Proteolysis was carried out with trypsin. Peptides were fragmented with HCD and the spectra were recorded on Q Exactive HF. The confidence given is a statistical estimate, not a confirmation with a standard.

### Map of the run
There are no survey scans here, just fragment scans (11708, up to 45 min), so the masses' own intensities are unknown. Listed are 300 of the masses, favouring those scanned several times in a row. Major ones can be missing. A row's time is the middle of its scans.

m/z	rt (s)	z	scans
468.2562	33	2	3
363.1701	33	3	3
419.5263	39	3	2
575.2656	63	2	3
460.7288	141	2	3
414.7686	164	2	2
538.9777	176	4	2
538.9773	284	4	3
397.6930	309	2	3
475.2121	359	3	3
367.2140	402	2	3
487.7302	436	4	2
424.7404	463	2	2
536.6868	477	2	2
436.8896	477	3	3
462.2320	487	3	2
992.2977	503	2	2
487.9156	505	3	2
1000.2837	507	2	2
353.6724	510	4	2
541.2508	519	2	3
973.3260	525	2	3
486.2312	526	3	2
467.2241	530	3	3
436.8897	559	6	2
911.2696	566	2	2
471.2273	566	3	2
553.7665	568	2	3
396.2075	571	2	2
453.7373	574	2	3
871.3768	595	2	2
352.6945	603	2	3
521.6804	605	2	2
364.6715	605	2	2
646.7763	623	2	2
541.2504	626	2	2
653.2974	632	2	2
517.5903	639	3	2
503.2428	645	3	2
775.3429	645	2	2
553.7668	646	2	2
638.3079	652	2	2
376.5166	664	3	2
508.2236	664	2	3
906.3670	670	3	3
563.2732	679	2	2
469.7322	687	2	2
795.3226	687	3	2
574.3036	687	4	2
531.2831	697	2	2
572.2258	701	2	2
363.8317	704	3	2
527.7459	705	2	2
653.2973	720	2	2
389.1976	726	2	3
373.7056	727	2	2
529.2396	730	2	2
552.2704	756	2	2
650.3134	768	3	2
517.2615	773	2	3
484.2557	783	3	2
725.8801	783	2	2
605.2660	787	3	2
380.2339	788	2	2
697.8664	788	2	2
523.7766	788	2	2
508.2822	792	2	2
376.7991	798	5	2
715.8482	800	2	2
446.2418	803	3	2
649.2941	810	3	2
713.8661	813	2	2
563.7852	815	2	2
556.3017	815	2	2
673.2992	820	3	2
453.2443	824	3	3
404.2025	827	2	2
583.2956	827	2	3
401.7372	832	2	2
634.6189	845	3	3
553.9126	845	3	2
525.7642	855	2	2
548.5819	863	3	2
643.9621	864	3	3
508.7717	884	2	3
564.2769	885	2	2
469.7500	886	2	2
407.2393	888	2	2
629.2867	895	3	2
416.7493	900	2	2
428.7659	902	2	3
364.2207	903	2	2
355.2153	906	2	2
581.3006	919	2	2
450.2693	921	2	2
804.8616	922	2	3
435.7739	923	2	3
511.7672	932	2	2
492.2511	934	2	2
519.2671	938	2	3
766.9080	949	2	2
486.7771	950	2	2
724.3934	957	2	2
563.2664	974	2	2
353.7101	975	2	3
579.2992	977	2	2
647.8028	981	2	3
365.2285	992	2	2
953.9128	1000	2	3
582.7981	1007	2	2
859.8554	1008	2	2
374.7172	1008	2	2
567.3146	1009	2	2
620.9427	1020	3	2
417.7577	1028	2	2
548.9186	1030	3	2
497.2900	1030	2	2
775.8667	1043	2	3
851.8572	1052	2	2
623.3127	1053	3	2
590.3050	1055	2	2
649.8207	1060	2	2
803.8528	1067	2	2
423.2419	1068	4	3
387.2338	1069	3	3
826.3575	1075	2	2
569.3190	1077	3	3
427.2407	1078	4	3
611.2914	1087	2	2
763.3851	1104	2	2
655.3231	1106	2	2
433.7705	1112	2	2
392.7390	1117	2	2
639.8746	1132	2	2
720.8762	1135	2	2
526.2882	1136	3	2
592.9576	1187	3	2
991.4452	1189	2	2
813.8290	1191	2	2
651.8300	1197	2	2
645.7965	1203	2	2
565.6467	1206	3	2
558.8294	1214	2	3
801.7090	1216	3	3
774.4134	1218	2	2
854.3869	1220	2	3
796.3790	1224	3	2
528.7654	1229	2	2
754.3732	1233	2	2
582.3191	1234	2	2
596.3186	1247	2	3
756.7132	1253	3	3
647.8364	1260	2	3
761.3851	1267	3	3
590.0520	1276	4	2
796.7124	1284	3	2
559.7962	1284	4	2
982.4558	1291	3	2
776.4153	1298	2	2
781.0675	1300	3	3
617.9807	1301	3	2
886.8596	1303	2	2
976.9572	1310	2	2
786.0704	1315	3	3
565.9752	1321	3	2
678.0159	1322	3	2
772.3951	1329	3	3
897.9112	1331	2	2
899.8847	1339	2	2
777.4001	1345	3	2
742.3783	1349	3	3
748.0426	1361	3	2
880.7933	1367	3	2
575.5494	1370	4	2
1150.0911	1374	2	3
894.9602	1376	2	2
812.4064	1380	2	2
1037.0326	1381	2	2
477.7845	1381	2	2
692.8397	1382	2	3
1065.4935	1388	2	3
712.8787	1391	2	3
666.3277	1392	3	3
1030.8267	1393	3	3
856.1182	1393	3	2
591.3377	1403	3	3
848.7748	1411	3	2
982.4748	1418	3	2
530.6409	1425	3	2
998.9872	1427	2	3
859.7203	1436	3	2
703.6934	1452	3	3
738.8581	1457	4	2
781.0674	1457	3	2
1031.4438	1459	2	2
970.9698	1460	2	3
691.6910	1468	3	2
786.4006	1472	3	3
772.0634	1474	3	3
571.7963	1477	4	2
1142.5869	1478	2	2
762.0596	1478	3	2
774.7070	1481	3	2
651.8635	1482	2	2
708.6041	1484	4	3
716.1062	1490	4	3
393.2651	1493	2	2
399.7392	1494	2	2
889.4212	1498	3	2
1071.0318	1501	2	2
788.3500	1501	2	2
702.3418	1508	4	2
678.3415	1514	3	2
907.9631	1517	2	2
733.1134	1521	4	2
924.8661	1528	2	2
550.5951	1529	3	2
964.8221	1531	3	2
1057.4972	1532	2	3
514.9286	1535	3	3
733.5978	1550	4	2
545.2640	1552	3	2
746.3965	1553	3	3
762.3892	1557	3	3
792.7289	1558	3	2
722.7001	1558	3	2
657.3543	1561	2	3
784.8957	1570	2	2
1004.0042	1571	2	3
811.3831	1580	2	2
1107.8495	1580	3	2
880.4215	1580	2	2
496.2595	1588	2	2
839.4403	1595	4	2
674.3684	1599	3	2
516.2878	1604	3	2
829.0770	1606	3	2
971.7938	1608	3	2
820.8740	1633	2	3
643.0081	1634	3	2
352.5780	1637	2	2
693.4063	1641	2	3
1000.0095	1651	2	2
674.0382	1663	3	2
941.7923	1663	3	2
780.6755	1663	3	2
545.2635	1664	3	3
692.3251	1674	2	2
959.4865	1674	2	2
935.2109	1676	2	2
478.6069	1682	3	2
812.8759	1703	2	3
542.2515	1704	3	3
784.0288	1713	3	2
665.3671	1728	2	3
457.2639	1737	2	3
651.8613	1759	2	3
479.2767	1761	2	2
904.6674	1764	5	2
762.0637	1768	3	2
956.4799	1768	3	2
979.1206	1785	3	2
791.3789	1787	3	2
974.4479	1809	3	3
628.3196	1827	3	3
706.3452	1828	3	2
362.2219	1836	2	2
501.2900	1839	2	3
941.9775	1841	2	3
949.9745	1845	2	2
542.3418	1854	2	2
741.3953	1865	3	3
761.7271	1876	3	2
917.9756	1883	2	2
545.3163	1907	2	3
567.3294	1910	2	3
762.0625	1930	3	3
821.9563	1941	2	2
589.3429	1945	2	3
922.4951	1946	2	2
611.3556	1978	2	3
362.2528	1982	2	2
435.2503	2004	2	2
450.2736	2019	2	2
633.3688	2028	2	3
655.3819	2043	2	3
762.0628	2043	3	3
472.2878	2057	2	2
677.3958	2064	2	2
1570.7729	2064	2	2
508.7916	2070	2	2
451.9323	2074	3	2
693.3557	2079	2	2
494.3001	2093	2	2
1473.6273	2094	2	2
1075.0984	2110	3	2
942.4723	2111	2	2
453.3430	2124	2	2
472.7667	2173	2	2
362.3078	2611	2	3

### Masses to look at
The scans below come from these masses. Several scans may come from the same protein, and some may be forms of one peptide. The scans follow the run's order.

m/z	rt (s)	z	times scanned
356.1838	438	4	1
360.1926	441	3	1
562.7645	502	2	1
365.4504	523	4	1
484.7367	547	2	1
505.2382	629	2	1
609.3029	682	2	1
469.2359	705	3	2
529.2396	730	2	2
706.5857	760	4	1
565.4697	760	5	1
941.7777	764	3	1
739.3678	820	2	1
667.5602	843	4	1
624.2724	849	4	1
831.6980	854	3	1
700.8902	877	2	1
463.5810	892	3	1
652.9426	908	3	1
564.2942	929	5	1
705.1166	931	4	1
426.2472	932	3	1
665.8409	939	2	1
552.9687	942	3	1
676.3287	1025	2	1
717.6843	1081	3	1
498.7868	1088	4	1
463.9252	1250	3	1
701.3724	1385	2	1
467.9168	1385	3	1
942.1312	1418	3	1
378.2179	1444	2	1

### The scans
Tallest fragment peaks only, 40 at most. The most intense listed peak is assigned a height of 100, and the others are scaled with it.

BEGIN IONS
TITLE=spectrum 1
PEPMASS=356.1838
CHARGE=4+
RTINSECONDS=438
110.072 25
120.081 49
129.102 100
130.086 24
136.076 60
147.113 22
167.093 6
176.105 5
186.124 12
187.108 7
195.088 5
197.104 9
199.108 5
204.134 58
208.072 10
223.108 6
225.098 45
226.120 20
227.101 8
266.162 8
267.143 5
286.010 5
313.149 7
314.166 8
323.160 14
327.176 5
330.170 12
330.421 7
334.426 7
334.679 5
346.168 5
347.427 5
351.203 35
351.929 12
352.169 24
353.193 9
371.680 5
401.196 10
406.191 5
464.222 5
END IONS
Proposed peptide: SHKPEYSNKFGK
Certainty: confident, 99%
Peak assignments: 110.072 is imm(H); 120.081 is imm(F); 129.102 is y1-H2O; 130.086 is y1-NH3; 136.076 is imm(Y); 147.113 is y1; 176.105 is y3 2+; 186.124 is y2-H2O; 187.108 is y2-NH3; 197.104 is a2; 199.108 is internal PE-CO; 204.134 is y2; 225.098 is b2; 227.101 is internal PE; 266.162 is internal HK; 334.426 is y11 4+; 334.679 is y11 4+ isotope; 351.203 is y3; 351.929 is precursor-NH3 4+; 353.193 is b3; 371.680 is b6 2+; 406.191 is b7-H2O 2+

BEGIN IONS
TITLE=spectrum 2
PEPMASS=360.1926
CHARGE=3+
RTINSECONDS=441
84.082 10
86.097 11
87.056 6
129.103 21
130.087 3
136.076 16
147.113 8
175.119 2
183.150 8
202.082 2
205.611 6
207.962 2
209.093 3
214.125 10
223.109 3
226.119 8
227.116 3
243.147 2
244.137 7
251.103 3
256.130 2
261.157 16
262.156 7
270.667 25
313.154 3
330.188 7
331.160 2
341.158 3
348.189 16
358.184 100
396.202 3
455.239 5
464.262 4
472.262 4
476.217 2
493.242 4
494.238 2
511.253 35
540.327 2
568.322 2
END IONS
Proposed peptide: SRNPIYSNK
Certainty: confident, 99%
Peak assignments: 84.082 is imm(K-NH3); 86.097 is imm(L/I); 87.056 is imm(N); 129.103 is y1-H2O; 130.087 is y1-NH3; 136.076 is imm(Y); 147.113 is y1; 202.082 is internal SN; 223.109 is internal YS-CO; 227.116 is b2-NH3; 243.147 is y2-H2O; 251.103 is internal YS; 256.130 is y4 2+; 261.157 is y2; 330.188 is a3; 331.160 is y3-NH3; 341.158 is b3-NH3; 348.189 is y3; 358.184 is b3; 455.239 is b4; 493.242 is y4-H2O; 511.253 is y4; 540.327 is a5; 568.322 is b5

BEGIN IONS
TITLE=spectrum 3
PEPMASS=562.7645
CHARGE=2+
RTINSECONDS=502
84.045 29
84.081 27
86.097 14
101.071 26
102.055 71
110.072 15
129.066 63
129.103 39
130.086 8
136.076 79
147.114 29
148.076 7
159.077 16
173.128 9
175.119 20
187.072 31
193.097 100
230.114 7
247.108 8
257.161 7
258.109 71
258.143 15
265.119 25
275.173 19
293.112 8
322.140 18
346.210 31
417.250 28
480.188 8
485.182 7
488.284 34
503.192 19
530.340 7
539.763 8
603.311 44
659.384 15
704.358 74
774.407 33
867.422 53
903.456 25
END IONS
Proposed peptide: AGEYTDAAAQK
Certainty: confident, 99%
Peak assignments: 84.045 is imm(E-H2O); 84.081 is imm(K-NH3); 101.071 is a2; 102.055 is imm(E); 129.066 is b2; 129.103 is y1-H2O; 130.086 is y1-NH3; 136.076 is imm(Y); 147.114 is y1; 159.077 is internal GE-CO; 187.072 is internal GE; 230.114 is a3; 247.108 is internal YT-H2O; 257.161 is y2-H2O; 258.109 is b3; 258.143 is y2-NH3; 265.119 is internal YT; 275.173 is y2; 293.112 is internal EY; 346.210 is y3; 417.250 is y4; 488.284 is y5; 603.311 is y6; 704.358 is y7; 867.422 is y8

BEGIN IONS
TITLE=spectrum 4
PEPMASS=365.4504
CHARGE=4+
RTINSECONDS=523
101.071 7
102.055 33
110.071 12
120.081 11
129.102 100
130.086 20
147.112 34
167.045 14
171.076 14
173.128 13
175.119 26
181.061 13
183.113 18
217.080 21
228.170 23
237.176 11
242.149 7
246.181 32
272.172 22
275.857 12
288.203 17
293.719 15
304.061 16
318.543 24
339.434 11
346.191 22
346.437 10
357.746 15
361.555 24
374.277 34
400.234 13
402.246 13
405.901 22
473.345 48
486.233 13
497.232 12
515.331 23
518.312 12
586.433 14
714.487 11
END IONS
Proposed peptide: NEDEEKGAIVKVK
Certainty: confident, 99%
Peak assignments: 102.055 is imm(E); 129.102 is y1-H2O; 130.086 is y1-NH3; 147.112 is y1; 228.170 is y2-H2O; 237.176 is y4 2+; 242.149 is internal GAI; 246.181 is y2; 293.719 is y5 2+; 357.746 is y7 2+; 374.277 is y3; 405.901 is y11 3+; 473.345 is y4; 586.433 is y5; 714.487 is y7

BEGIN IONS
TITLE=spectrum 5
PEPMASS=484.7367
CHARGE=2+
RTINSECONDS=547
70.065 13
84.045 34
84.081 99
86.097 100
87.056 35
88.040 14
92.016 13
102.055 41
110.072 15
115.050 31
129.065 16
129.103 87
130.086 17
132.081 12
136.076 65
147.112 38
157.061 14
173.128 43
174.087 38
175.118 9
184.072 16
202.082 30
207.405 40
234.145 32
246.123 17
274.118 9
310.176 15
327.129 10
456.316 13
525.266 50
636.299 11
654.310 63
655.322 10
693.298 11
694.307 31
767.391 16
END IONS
Proposed peptide: NSIEGSAYK
Certainty: confident, 99%
Peak assignments: 84.045 is imm(E-H2O); 84.081 is imm(K-NH3); 86.097 is imm(L/I); 87.056 is a1; 102.055 is imm(E); 129.103 is y1-H2O; 130.086 is y1-NH3; 136.076 is imm(Y); 147.112 is y1; 174.087 is a2; 184.072 is b2-H2O; 202.082 is b2; 310.176 is y2; 525.266 is y5; 636.299 is y6-H2O; 654.310 is y6; 767.391 is y7

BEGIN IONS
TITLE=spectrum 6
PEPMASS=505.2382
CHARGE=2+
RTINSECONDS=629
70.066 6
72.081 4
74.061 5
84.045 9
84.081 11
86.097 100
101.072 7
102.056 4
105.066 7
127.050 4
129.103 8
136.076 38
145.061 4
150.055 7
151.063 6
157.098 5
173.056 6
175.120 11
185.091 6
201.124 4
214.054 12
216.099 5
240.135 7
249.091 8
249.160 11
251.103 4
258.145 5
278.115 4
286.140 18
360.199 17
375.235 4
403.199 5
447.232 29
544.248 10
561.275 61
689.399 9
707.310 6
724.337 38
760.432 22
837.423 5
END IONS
Proposed peptide: GDLYNSGAGR
Certainty: confident, 99%
Peak assignments: 86.097 is imm(L/I); 136.076 is imm(Y); 145.061 is a2; 173.056 is b2; 175.120 is y1; 216.099 is internal SGA; 258.145 is a3; 278.115 is internal YN; 286.140 is b3; 360.199 is y4; 447.232 is y5; 544.248 is y6-NH3; 561.275 is y6; 724.337 is y7; 837.423 is y8

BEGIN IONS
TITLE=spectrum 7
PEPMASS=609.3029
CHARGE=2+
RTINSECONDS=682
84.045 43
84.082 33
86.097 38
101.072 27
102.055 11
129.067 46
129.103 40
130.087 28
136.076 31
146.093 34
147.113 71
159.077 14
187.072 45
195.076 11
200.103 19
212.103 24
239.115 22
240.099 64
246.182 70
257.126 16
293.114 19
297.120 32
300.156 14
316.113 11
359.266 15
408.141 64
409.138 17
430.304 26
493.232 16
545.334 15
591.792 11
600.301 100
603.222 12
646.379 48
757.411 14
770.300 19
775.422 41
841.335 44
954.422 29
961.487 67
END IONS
Proposed peptide: QQGEETDAIVK
Certainty: confident, 99%
Peak assignments: 84.045 is imm(E-H2O); 84.082 is imm(K-NH3); 86.097 is imm(L/I); 101.072 is a1; 102.055 is imm(E); 129.103 is y1-H2O; 130.087 is y1-NH3; 147.113 is y1; 159.077 is internal GE-CO; 187.072 is internal GE; 239.115 is b2-H2O; 240.099 is b2-NH3; 246.182 is y2; 257.126 is b2; 297.120 is b3-NH3; 300.156 is internal DAI; 316.113 is internal GEE; 359.266 is y3; 430.304 is y4; 545.334 is y5; 600.301 is precursor-H2O 2+; 646.379 is y6; 757.411 is y7-H2O; 770.300 is b7-H2O; 775.422 is y7; 841.335 is b8-H2O; 954.422 is b9-H2O; 961.487 is y9

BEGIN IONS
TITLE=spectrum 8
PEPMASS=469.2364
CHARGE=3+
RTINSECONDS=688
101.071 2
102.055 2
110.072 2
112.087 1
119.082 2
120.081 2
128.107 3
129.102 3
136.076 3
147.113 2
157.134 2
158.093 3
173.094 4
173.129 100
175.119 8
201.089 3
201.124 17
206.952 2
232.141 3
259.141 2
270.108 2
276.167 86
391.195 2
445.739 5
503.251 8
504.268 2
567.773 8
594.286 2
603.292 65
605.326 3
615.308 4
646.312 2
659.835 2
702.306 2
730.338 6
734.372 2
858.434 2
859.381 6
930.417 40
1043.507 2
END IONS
Proposed peptide: SLAEDRETLDTR
Certainty: confident, 99%
Peak assignments: 102.055 is imm(E); 112.087 is imm(R-NH3); 158.093 is y1-NH3; 173.094 is internal AE-CO; 173.129 is a2; 175.119 is y1; 201.089 is internal AE; 201.124 is b2; 259.141 is y2-NH3; 276.167 is y2; 391.195 is y3; 445.739 is y7 2+; 503.251 is y8 2+; 567.773 is y9 2+; 594.286 is y10-H2O 2+; 603.292 is y10 2+; 605.326 is y5; 659.835 is y11 2+; 734.372 is y6

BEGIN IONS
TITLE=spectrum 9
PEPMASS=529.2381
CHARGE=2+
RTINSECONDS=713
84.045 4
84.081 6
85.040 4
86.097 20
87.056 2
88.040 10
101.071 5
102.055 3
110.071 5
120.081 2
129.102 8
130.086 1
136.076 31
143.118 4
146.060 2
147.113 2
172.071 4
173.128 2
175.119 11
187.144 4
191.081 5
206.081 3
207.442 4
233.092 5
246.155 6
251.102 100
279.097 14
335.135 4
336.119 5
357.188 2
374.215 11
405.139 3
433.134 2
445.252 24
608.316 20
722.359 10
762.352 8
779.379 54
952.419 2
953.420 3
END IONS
Proposed peptide: DYGNYAQAR
Certainty: confident, 99%
Peak assignments: 84.045 is imm(Q-NH3); 87.056 is imm(N); 88.040 is a1; 101.071 is imm(Q); 136.076 is imm(Y); 172.071 is internal GN; 175.119 is y1; 246.155 is y2; 251.102 is a2; 279.097 is b2; 335.135 is internal YGN; 336.119 is b3; 357.188 is y3-NH3; 374.215 is y3; 433.134 is b4-NH3; 445.252 is y4; 608.316 is y5; 722.359 is y6; 762.352 is y7-NH3; 779.379 is y7

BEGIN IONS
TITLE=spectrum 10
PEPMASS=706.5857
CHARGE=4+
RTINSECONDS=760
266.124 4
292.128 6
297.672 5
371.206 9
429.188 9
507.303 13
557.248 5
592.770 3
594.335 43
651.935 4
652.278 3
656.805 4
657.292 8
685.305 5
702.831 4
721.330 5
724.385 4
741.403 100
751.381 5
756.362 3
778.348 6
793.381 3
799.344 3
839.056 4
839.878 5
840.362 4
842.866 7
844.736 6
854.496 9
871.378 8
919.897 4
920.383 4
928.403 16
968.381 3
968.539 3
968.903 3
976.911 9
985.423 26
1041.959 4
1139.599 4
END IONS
Proposed peptide: YQHQQGGKQEQENEGNNIFSGFKR
Certainty: confident, 99%
Peak assignments: 266.124 is internal QH; 292.128 is b2; 297.672 is y5 2+; 371.206 is y6 2+; 429.188 is b3; 507.303 is y4; 557.248 is b4; 592.770 is b10 2+; 594.335 is y5; 656.805 is b11 2+; 657.292 is b17 3+; 685.305 is b5; 721.330 is b12 2+; 724.385 is y6-NH3; 741.403 is y6; 756.362 is y13 2+; 778.348 is b13 2+; 799.344 is b7; 842.866 is b14 2+; 844.736 is y22 3+; 854.496 is y7; 871.378 is b15 2+; 919.897 is b16-NH3 2+; 928.403 is b16 2+; 968.539 is y8; 976.911 is b17-NH3 2+; 985.423 is b17 2+; 1041.959 is b18 2+; 1139.599 is y10

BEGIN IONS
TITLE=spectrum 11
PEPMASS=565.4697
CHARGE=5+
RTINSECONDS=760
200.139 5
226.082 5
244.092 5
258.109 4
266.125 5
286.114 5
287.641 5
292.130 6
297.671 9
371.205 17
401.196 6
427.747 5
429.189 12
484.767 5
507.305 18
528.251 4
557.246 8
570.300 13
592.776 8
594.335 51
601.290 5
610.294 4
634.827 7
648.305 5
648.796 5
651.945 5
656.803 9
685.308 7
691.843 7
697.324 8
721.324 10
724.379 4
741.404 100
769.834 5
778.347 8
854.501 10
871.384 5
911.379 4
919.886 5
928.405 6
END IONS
The same neutral mass as scan 10, in a different charge state and at about the same time. Shared peaks include scan 10's b15 2+, b16 2+, y4, y5, y5 2+, y6, y6 2+ and y7.
Proposed peptide: YQHQQGGKQEQENEGNNIFSGFKR
Certainty: confident, 99%
Peak assignments: 226.082 is internal EN-H2O; 244.092 is internal EN; 258.109 is internal QE; 266.125 is internal QH; 286.114 is internal GNN; 292.130 is b2; 297.671 is y5 2+; 371.205 is y6 2+; 401.196 is a3; 427.747 is y7 2+; 429.189 is b3; 484.767 is y8 2+; 507.305 is y4; 528.251 is b9 2+; 557.246 is b4; 570.300 is y10 2+; 592.776 is b10 2+; 594.335 is y5; 634.827 is y11 2+; 656.803 is b11 2+; 685.308 is b5; 691.843 is y12 2+; 721.324 is b12 2+; 724.379 is y6-NH3; 741.404 is y6; 769.834 is b13-NH3 2+; 778.347 is b13 2+; 854.501 is y7; 871.384 is b15 2+; 919.886 is b16-NH3 2+; 928.405 is b16 2+

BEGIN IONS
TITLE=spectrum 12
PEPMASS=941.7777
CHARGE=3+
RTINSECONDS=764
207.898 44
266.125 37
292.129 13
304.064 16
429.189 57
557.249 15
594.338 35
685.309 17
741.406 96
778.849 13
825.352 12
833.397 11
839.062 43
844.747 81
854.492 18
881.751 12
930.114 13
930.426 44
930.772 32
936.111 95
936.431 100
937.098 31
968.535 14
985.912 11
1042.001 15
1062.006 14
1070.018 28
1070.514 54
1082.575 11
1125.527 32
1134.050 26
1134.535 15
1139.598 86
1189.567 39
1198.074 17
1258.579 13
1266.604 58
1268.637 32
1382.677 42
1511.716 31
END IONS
Same neutral mass as scan 11, in a different charge state and at about the same time. Recurring here: scan 11's b2, b3, b4, b5, y5, y6 and y7.
Proposed peptide: YQHQQGGKQEQENEGNNIFSGFKR
Certainty: confident, 99%
Peak assignments: 266.125 is internal QH; 292.129 is b2; 429.189 is b3; 557.249 is b4; 594.338 is y5; 685.309 is b5; 741.406 is y6; 854.492 is y7; 936.111 is precursor-NH3 3+; 968.535 is y8; 1070.018 is y19 2+; 1070.514 is y19 2+ isotope; 1082.575 is y9; 1125.527 is y20-NH3 2+; 1134.050 is y20 2+; 1139.598 is y10; 1189.567 is y21-NH3 2+; 1198.074 is y21 2+; 1266.604 is y22 2+; 1268.637 is y11; 1382.677 is y12; 1511.716 is y13

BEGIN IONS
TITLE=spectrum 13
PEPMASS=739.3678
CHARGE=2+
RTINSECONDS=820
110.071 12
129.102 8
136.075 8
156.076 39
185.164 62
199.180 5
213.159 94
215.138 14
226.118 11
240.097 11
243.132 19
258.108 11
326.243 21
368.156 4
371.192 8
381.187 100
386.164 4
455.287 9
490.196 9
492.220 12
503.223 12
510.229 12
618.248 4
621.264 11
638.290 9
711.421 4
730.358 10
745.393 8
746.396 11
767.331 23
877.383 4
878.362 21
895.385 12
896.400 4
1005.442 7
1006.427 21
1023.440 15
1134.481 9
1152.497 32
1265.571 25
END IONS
Proposed peptide: VLLEQQEQEPQH
Certainty: confident, 99%
Peak assignments: 110.071 is imm(H); 156.076 is y1; 185.164 is a2; 213.159 is b2; 215.138 is internal LE-CO; 226.118 is internal PQ; 240.097 is internal EQ-H2O; 243.132 is internal LE; 258.108 is internal EQ; 326.243 is b3; 368.156 is internal EQQ-H2O; 371.192 is internal LEQ; 381.187 is y3; 386.164 is internal EQQ; 455.287 is b4; 492.220 is y4-H2O; 503.223 is y8-H2O 2+; 510.229 is y4; 621.264 is y5-NH3; 638.290 is y5; 730.358 is precursor-H2O 2+; 767.331 is y6; 877.383 is y7-H2O; 878.362 is y7-NH3; 895.385 is y7; 1005.442 is y8-H2O; 1006.427 is y8-NH3; 1023.440 is y8; 1134.481 is y9-H2O; 1152.497 is y9; 1265.571 is y10

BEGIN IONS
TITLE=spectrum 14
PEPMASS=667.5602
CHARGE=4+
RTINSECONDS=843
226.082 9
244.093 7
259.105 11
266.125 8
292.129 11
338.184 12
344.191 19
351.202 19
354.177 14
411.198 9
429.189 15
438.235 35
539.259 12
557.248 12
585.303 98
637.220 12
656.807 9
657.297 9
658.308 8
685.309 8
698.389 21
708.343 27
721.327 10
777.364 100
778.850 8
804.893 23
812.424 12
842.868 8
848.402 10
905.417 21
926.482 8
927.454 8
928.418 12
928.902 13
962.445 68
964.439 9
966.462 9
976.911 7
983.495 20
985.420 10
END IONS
Against scan 12, the neutral mass is about 156.10 Da lighter. Shared peaks include scan 12's b2, b3, b4 and b5. Moved by the same mass: scan 12's y5 to 438.235 (y4 here), y6 to 585.303 (y5 here), y7 to 698.389 (y6 here), y8 to 812.424 (y7 here), y9 to 926.482 (y8 here).
Proposed peptide: YQHQQGGKQEQENEGNNIFSGFK
Certainty: confident, 99%
Peak assignments: 226.082 is internal EN-H2O; 244.093 is internal EN; 266.125 is internal QH; 292.129 is b2; 351.202 is y3; 429.189 is b3; 438.235 is y4; 557.248 is b4; 585.303 is y5; 656.807 is b11 2+; 685.309 is b5; 698.389 is y6; 721.327 is b12 2+; 812.424 is y7; 842.868 is b14 2+; 926.482 is y8; 927.454 is b8; 966.462 is y9-NH3; 976.911 is b17-NH3 2+; 983.495 is y9; 985.420 is b17 2+

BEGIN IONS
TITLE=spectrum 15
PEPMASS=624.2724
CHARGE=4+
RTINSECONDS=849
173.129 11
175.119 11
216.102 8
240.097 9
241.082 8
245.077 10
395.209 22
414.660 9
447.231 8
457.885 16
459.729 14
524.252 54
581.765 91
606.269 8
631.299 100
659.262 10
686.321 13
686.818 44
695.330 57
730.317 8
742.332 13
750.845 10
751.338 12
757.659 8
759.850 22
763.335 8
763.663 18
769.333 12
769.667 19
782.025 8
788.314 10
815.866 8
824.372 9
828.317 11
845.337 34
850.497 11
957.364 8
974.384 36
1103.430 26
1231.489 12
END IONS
Proposed peptide: WEREEDEEQVDEEWRGSQR as its M+2 isotope
Certainty: confident, 99%
Peak assignments: 175.119 is y1; 245.077 is internal ED; 395.209 is y6 2+; 414.660 is b6-NH3 2+; 447.231 is y4; 459.729 is y7 2+; 524.252 is y8 2+; 581.765 is y9 2+; 631.299 is y10 2+; 686.321 is y11-H2O 2+; 686.818 is y11-NH3 2+; 695.330 is y11 2+; 730.317 is b5; 750.845 is y12-H2O 2+; 751.338 is y12-NH3 2+; 759.850 is y12 2+; 769.333 is y18 3+; 769.667 is y18 3+ isotope; 815.866 is y13-NH3 2+; 824.372 is y13 2+; 828.317 is b6-NH3; 845.337 is b6; 957.364 is b7-NH3; 974.384 is b7; 1103.430 is b8; 1231.489 is b9

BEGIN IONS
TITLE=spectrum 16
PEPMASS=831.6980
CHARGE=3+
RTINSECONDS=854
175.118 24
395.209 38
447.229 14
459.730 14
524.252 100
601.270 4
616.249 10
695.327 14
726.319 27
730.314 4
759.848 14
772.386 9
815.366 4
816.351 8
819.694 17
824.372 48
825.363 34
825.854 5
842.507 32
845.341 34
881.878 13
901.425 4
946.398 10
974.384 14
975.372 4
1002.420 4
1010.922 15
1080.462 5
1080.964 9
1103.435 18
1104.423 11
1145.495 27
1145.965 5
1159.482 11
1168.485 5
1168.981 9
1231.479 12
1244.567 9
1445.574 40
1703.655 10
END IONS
Proposed peptide: WEREEDEEQVDEEWRGSQR as its M+1 isotope
Certainty: confident, 99%
Peak assignments: 175.118 is y1; 395.209 is y6 2+; 447.229 is y4; 459.730 is y7 2+; 524.252 is y8 2+; 601.270 is b4; 616.249 is b9 2+; 695.327 is y11 2+; 726.319 is y17 3+; 730.314 is b5; 759.848 is y12 2+; 772.386 is y6-NH3; 815.366 is y13-H2O 2+; 824.372 is y13 2+; 825.363 is precursor-H2O 3+; 845.341 is b6; 881.878 is y14 2+; 901.425 is y7-NH3; 946.398 is y15 2+; 974.384 is b7; 1002.420 is y16-NH3 2+; 1010.922 is y16 2+; 1080.462 is y17-NH3 2+; 1080.964 is y17-NH3 2+ isotope; 1103.435 is b8; 1145.495 is y9-NH3; 1159.482 is b18 2+; 1231.479 is b9; 1244.567 is y10-NH3; 1445.574 is b11; 1703.655 is b13

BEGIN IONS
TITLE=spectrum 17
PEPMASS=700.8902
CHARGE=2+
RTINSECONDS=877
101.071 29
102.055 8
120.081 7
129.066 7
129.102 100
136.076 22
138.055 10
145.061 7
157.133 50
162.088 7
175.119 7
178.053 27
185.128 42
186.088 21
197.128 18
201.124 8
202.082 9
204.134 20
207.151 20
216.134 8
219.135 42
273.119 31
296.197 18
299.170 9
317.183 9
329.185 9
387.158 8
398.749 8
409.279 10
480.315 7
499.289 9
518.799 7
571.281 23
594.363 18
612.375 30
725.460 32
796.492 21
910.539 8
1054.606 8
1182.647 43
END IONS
Proposed peptide: TSKPVVIANSGQLS
Certainty: confident, 99%
Peak assignments: 101.071 is imm(Q); 201.124 is y2-H2O; 219.135 is y2; 273.119 is internal ANS; 296.197 is internal PVV; 299.170 is b3-H2O; 317.183 is b3; 329.185 is y3-H2O; 398.749 is b8 2+; 409.279 is internal PVVI; 499.289 is b10 2+; 518.799 is b11-H2O 2+; 594.363 is b6-H2O; 612.375 is b6; 725.460 is b7; 796.492 is b8; 910.539 is b9; 1054.606 is b11; 1182.647 is b12

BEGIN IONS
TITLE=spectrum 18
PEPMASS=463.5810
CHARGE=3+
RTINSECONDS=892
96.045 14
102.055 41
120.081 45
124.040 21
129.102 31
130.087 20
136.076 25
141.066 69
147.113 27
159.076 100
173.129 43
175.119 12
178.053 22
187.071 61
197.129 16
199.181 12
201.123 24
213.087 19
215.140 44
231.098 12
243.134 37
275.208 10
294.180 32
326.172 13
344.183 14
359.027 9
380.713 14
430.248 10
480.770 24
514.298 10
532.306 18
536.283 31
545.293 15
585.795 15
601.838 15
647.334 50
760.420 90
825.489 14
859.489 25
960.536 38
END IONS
Proposed peptide: GELETVLDEQKK
Certainty: confident, 99%
Peak assignments: 102.055 is imm(E); 129.102 is y1-H2O; 130.087 is y1-NH3; 147.113 is y1; 159.076 is a2; 173.129 is internal TV-CO; 187.071 is b2; 201.123 is internal TV; 213.087 is internal ET-H2O; 215.140 is internal EL-CO; 231.098 is internal ET; 243.134 is internal EL; 275.208 is y2; 326.172 is internal LET-H2O; 344.183 is internal LET; 380.713 is y6 2+; 430.248 is y7 2+; 480.770 is y8 2+; 514.298 is y4-H2O; 532.306 is y4; 536.283 is y9-H2O 2+; 545.293 is y9 2+; 601.838 is y10 2+; 647.334 is y5; 760.420 is y6; 859.489 is y7; 960.536 is y8

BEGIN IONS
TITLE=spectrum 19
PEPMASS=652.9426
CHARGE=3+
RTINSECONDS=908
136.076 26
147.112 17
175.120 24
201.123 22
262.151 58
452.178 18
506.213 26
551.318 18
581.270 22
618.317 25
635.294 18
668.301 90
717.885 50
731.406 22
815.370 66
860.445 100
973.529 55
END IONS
Proposed peptide: KHGDEDTNNMFSGFDSR
Certainty: probable, 90%
Peak assignments: 175.120 is y1; 262.151 is y2; 506.213 is b9 2+; 581.270 is y5; 668.301 is y6; 815.370 is y7

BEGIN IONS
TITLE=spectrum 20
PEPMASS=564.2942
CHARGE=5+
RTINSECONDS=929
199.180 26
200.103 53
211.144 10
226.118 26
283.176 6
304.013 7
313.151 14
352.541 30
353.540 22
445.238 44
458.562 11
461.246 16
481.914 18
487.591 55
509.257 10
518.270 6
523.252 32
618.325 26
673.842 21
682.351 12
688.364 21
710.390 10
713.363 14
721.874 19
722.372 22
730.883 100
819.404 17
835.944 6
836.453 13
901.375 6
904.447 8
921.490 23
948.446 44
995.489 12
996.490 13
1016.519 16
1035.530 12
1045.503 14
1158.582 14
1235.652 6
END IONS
Proposed peptide: AQPGKEYLMEPLPQSINPNHKPSNK
Certainty: probable, 90%
Peak assignments: 200.103 is b2; 211.144 is internal PL; 226.118 is internal QP; 283.176 is internal PGK; 313.151 is internal PQS; 445.238 is y4; 461.246 is y8 2+; 487.591 is y13 3+; 509.257 is y9-H2O 2+; 518.270 is y9 2+; 618.325 is y11 2+; 673.842 is y12-NH3 2+; 682.351 is y12 2+; 688.364 is internal PGKEYL; 710.390 is y6; 721.874 is y13-H2O 2+; 722.372 is y13-NH3 2+; 730.883 is y13 2+; 835.944 is y15 2+; 904.447 is y8-NH3; 921.490 is y8; 1035.530 is y9; 1045.503 is b19-H2O 2+; 1235.652 is y11

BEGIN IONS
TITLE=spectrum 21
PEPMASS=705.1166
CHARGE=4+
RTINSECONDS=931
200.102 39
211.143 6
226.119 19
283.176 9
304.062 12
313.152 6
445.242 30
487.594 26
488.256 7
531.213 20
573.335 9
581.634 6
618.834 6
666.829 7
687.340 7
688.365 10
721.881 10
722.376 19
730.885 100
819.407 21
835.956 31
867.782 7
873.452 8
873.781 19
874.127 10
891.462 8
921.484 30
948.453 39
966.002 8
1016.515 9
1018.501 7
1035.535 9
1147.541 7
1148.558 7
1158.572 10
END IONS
Same neutral mass as scan 20, at another charge and at about the same time. Recurring here: that scan's b2, y4, y8, y9, y13 2+, y13 3+ and y15 2+.
Proposed peptide: AQPGKEYLMEPLPQSINPNHKPSNK
Certainty: probable, 90%
Peak assignments: 200.102 is b2; 211.143 is internal PL; 226.119 is internal QP; 283.176 is internal PGK; 313.152 is internal PQS; 445.242 is y4; 487.594 is y13 3+; 573.335 is y5; 688.365 is internal PGKEYL; 721.881 is y13-H2O 2+; 722.376 is y13-NH3 2+; 730.885 is y13 2+; 835.956 is y15 2+; 873.452 is y23 3+; 873.781 is y23 3+ isotope; 891.462 is y16-H2O 2+; 921.484 is y8; 966.002 is y17 2+; 1018.501 is b9; 1035.535 is y9; 1147.541 is b10

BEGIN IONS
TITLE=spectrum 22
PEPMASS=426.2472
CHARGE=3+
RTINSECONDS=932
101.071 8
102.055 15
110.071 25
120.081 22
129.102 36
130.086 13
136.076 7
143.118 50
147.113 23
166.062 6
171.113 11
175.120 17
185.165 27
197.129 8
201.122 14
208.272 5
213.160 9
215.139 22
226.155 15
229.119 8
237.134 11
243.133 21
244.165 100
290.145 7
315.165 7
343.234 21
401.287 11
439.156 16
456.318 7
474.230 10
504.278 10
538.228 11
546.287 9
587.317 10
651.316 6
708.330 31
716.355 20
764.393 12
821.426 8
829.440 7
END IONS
Proposed peptide: AVVHDADLIVPK
Certainty: confident, 99%
Peak assignments: 110.071 is imm(H); 129.102 is y1-H2O; 130.086 is y1-NH3; 143.118 is a2; 147.113 is y1; 171.113 is b2; 185.165 is internal IV-CO; 197.129 is internal VP; 201.122 is internal DL-CO; 213.160 is internal IV; 226.155 is y2-H2O; 229.119 is internal DL; 237.134 is internal VH; 244.165 is y2; 343.234 is y3; 439.156 is internal HDAD; 456.318 is y4; 504.278 is y9 2+; 708.330 is b7

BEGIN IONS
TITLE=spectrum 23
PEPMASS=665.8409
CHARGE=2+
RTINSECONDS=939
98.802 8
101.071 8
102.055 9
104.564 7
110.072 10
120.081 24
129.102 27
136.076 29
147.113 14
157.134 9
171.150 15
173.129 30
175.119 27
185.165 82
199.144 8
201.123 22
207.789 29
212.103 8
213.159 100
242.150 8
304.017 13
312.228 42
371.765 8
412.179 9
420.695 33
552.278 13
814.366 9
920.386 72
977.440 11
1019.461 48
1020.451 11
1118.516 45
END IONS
Proposed peptide: VIVVGEDDEVEK
Certainty: probable, 90%
Peak assignments: 102.055 is imm(E); 129.102 is y1-H2O; 147.113 is y1; 171.150 is internal VV-CO; 185.165 is a2; 199.144 is internal VV; 213.159 is b2; 312.228 is b3; 920.386 is y8; 1019.461 is y9; 1118.516 is y10

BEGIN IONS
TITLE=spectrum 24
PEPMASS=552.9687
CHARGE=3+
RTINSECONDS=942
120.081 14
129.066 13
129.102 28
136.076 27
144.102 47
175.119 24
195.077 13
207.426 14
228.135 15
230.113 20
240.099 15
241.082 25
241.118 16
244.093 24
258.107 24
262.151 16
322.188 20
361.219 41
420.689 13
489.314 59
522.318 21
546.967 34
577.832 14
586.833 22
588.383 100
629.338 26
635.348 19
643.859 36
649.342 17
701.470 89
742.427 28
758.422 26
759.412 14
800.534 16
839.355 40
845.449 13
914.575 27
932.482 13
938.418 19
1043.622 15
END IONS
Proposed peptide: QEINEENVIVKVSR
Certainty: confident, 99%
Peak assignments: 175.119 is y1; 228.135 is internal IN; 230.113 is a2; 240.099 is b2-H2O; 241.082 is b2-NH3; 244.093 is internal NE; 258.107 is b2; 262.151 is y2; 361.219 is y3; 489.314 is y4; 522.318 is y9 2+; 546.967 is precursor-H2O 3+; 577.832 is y10-H2O 2+; 586.833 is y10 2+; 588.383 is y5; 635.348 is y11-NH3 2+; 643.859 is y11 2+; 701.470 is y6; 800.534 is y7; 839.355 is b7-H2O; 914.575 is y8; 938.418 is b8-H2O; 1043.622 is y9

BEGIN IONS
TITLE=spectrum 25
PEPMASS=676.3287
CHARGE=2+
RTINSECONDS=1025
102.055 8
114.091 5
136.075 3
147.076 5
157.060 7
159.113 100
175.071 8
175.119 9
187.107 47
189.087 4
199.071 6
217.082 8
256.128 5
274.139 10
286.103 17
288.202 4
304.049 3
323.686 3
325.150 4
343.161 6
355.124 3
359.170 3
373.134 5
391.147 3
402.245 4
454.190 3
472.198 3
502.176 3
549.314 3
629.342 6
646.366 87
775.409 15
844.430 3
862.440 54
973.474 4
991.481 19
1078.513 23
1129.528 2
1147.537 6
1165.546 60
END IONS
Proposed peptide: SVSSESEPFNLR
Certainty: confident, 99%
Peak assignments: 102.055 is imm(E); 147.076 is internal SS-CO; 157.060 is internal SS-H2O; 159.113 is a2; 175.071 is internal SS; 175.119 is y1; 187.107 is b2; 189.087 is internal SE-CO; 199.071 is internal SE-H2O; 217.082 is internal SE; 256.128 is b3-H2O; 274.139 is b3; 288.202 is y2; 343.161 is b4-H2O; 359.170 is internal PFN; 391.147 is internal SSES; 402.245 is y3; 472.198 is b5-H2O; 549.314 is y4; 629.342 is y5-NH3; 646.366 is y5; 775.409 is y6; 844.430 is y7-H2O; 862.440 is y7; 973.474 is y8-H2O; 991.481 is y8; 1078.513 is y9; 1147.537 is y10-H2O; 1165.546 is y10

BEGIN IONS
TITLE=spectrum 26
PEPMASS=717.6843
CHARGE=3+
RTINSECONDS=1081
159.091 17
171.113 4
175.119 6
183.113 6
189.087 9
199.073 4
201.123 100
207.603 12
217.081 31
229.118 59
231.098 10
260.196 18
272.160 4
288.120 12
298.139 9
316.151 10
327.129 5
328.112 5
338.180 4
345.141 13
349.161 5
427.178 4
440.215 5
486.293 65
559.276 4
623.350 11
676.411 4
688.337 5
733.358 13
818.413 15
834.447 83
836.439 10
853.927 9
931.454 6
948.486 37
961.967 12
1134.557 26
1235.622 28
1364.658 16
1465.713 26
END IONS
Proposed peptide: VESEAGLTETWNPNHPELK
Certainty: confident, 99%
Peak assignments: 159.091 is imm(W); 171.113 is internal GL; 189.087 is internal ES-CO; 199.073 is internal ES-H2O; 201.123 is a2; 217.081 is internal ES; 229.118 is b2; 231.098 is internal TE; 260.196 is y2; 272.160 is internal GLT; 288.120 is internal SEA; 298.139 is b3-H2O; 316.151 is b3; 345.141 is internal SEAG; 349.161 is internal PNH; 427.178 is b4-H2O; 486.293 is y4; 559.276 is y9-NH3 2+; 623.350 is y5; 688.337 is internal PNHPEL; 733.358 is y12 2+; 818.413 is y14 2+; 834.447 is y7; 853.927 is y15 2+; 931.454 is y8-NH3; 948.486 is y8; 961.967 is y17 2+; 1134.557 is y9; 1235.622 is y10; 1364.658 is y11; 1465.713 is y12

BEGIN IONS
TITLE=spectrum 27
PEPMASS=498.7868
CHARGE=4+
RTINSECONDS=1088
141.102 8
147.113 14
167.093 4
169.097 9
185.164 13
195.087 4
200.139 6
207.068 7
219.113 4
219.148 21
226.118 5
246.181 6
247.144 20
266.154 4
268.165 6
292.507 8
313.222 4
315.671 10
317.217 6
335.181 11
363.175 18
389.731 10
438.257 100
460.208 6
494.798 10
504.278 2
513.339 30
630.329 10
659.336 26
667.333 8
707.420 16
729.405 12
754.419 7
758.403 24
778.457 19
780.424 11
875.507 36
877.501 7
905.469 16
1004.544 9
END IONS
Proposed peptide: AKLSSGDVFVIPAGHPVAVK
Certainty: confident, 99%
Peak assignments: 141.102 is internal PA-CO; 147.113 is y1; 167.093 is internal GH-CO; 169.097 is internal PA; 195.087 is internal GH; 200.139 is b2; 219.148 is internal VF-CO; 226.118 is internal PAG; 246.181 is y2; 247.144 is internal VF; 268.165 is internal PVA; 292.507 is y9 3+; 313.222 is b3; 317.217 is y3; 363.175 is internal PAGH; 389.731 is y8 2+; 438.257 is y9 2+; 494.798 is y10 2+; 513.339 is y5; 659.336 is b7; 707.420 is y7; 758.403 is b8; 778.457 is y8; 875.507 is y9; 905.469 is b9; 1004.544 is b10

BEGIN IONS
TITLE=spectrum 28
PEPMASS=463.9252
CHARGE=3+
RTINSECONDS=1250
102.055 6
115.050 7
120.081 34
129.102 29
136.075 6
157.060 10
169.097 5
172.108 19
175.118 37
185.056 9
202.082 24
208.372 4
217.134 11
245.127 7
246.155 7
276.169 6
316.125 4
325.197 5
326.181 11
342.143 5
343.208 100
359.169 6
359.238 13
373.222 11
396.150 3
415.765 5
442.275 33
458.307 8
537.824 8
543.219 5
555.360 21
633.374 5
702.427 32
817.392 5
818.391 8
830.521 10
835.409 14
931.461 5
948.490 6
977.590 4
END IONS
Proposed peptide: SNNPFKFLVPAR
Certainty: confident, 99%
Peak assignments: 120.081 is imm(F); 169.097 is internal PA; 172.108 is y3 2+; 175.118 is y1; 185.056 is b2-NH3; 202.082 is b2; 217.134 is internal PF-CO; 245.127 is internal PF; 246.155 is y2; 276.169 is internal FK; 316.125 is b3; 325.197 is y3-H2O; 326.181 is y3-NH3; 343.208 is y3; 359.169 is internal NPF; 373.222 is internal PFK; 396.150 is b4-NH3; 415.765 is y7 2+; 442.275 is y4; 537.824 is y9 2+; 543.219 is b5-NH3; 555.360 is y5; 633.374 is internal PFKFL; 702.427 is y6; 817.392 is b7-H2O; 830.521 is y7; 835.409 is b7; 931.461 is b8-NH3; 948.490 is b8; 977.590 is y8

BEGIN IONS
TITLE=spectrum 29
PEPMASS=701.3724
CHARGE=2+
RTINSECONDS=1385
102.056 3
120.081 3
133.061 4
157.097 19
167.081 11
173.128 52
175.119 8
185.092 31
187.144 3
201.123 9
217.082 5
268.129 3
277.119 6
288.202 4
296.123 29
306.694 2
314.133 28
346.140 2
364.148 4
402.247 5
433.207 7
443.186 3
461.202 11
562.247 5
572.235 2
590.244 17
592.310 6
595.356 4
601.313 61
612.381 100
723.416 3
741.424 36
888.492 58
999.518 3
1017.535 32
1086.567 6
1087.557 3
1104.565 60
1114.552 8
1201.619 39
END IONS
Proposed peptide: SLPSEFEPINLR
Certainty: confident, 99%
Peak assignments: 102.056 is imm(E); 120.081 is imm(F); 157.097 is internal PS-CO; 167.081 is internal PS-H2O; 173.128 is a2; 175.119 is y1; 185.092 is internal PS; 201.123 is b2; 217.082 is internal SE; 277.119 is internal EF; 288.202 is y2; 296.123 is internal PSE-H2O; 314.133 is internal PSE; 346.140 is internal SEF-H2O; 364.148 is internal SEF; 402.247 is y3; 461.202 is internal PSEF; 590.244 is internal PSEFE; 592.310 is y10-H2O 2+; 595.356 is y5-NH3; 601.313 is y10 2+; 612.381 is y5; 723.416 is y6-H2O; 741.424 is y6; 888.492 is y7; 999.518 is y8-H2O; 1017.535 is y8; 1104.565 is y9; 1201.619 is y10

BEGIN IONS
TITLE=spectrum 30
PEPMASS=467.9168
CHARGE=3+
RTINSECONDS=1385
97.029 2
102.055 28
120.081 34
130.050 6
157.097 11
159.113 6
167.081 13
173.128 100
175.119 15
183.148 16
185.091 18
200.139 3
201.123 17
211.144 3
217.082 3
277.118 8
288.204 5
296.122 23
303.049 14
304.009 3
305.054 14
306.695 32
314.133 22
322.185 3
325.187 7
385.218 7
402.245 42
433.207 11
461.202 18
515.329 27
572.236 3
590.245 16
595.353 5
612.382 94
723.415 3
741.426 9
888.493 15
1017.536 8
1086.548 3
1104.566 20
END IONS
The same neutral mass as scan 29, in a different charge state and at about the same time. Recurring here: scan 29's y1, y2, y3, y5, y6, y7, y8 and y9.
Proposed peptide: SLPSEFEPINLR
Certainty: confident, 99%
Peak assignments: 102.055 is imm(E); 120.081 is imm(F); 157.097 is internal PS-CO; 167.081 is internal PS-H2O; 173.128 is a2; 175.119 is y1; 183.148 is internal LP-CO; 185.091 is internal PS; 201.123 is b2; 211.144 is internal LP; 217.082 is internal SE; 277.118 is internal EF; 288.204 is y2; 296.122 is internal PSE-H2O; 306.695 is y5 2+; 314.133 is internal PSE; 325.187 is internal PIN; 385.218 is y3-NH3; 402.245 is y3; 461.202 is internal PSEF; 515.329 is y4; 590.245 is internal PSEFE; 595.353 is y5-NH3; 612.382 is y5; 723.415 is y6-H2O; 741.426 is y6; 888.493 is y7; 1017.536 is y8; 1086.548 is y9-H2O; 1104.566 is y9

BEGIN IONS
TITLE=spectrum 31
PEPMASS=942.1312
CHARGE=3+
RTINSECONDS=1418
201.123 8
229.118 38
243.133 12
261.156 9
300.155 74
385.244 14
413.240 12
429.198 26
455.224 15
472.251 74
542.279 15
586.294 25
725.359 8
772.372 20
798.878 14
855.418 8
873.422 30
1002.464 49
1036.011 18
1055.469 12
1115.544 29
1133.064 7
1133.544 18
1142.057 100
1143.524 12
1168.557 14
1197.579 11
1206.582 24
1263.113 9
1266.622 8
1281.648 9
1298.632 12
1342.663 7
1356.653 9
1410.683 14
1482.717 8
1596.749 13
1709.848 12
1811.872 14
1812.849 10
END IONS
Proposed peptide: LDALEPDNRIESEGGLIETWNPNNK
Certainty: confident, 99%
Peak assignments: 201.123 is a2; 229.118 is b2; 243.133 is internal LE; 261.156 is y2; 300.155 is b3; 385.244 is a4; 413.240 is b4; 429.198 is internal DALE; 455.224 is y4-NH3; 472.251 is y4; 542.279 is b5; 586.294 is y5; 725.359 is internal PDNRIE; 772.372 is y6; 798.878 is b15 2+; 855.418 is b16 2+; 873.422 is y7; 1002.464 is y8; 1036.011 is y18 2+; 1115.544 is y9; 1133.544 is y20-NH3 2+; 1142.057 is y20 2+; 1168.557 is b21-NH3 2+; 1197.579 is y21-H2O 2+; 1206.582 is y21 2+; 1263.113 is y22 2+; 1266.622 is b11; 1298.632 is y23 2+; 1342.663 is y12; 1482.717 is b13; 1596.749 is b15; 1709.848 is b16

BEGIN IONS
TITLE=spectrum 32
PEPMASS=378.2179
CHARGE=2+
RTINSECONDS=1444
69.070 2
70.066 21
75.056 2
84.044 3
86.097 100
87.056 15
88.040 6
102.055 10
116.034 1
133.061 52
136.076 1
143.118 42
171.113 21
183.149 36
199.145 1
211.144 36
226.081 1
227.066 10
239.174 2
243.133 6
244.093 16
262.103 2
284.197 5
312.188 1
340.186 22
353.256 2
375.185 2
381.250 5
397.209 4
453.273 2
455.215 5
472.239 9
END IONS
Proposed peptide: GIIPLEN
Certainty: confident, 98%
Peak assignments: 70.066 is imm(P); 84.044 is imm(E-H2O); 86.097 is imm(L/I); 87.056 is imm(N); 102.055 is imm(E); 116.034 is y1-NH3; 133.061 is y1; 143.118 is a2; 171.113 is b2; 183.149 is internal IP-CO; 211.144 is internal IP; 243.133 is internal LE; 244.093 is y2-H2O; 262.103 is y2; 284.197 is b3; 340.186 is internal PLE; 353.256 is a4; 375.185 is y3; 381.250 is b4; 453.273 is internal IPLE; 455.215 is y4-NH3; 472.239 is y4

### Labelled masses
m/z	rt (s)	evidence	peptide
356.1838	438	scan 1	SHKPEYSNKFGK
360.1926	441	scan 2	SRNPIYSNK
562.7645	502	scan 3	AGEYTDAAAQK
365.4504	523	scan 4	NEDEEKGAIVKVK
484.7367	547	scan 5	NSIEGSAYK
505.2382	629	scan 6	GDLYNSGAGR
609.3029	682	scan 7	QQGEETDAIVK
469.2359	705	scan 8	SLAEDRETLDTR
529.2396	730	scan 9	DYGNYAQAR
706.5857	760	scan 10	YQHQQGGKQEQENEGNNIFSGFKR
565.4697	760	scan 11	YQHQQGGKQEQENEGNNIFSGFKR
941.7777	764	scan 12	YQHQQGGKQEQENEGNNIFSGFKR
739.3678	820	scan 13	VLLEQQEQEPQH
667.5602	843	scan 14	YQHQQGGKQEQENEGNNIFSGFK
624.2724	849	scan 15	WEREEDEEQVDEEWRGSQR as its M+2 isotope
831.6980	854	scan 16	WEREEDEEQVDEEWRGSQR as its M+1 isotope
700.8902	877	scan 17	TSKPVVIANSGQLS
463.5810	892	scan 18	GELETVLDEQKK
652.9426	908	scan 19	KHGDEDTNNMFSGFDSR
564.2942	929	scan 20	AQPGKEYLMEPLPQSINPNHKPSNK
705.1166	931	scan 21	AQPGKEYLMEPLPQSINPNHKPSNK
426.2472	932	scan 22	AVVHDADLIVPK
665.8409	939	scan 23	VIVVGEDDEVEK
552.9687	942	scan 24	QEINEENVIVKVSR
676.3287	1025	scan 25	SVSSESEPFNLR
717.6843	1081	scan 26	VESEAGLTETWNPNHPELK
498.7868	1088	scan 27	AKLSSGDVFVIPAGHPVAVK
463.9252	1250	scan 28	SNNPFKFLVPAR
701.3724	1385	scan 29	SLPSEFEPINLR
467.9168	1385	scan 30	SLPSEFEPINLR
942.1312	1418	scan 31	LDALEPDNRIESEGGLIETWNPNNK
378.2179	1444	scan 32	GIIPLEN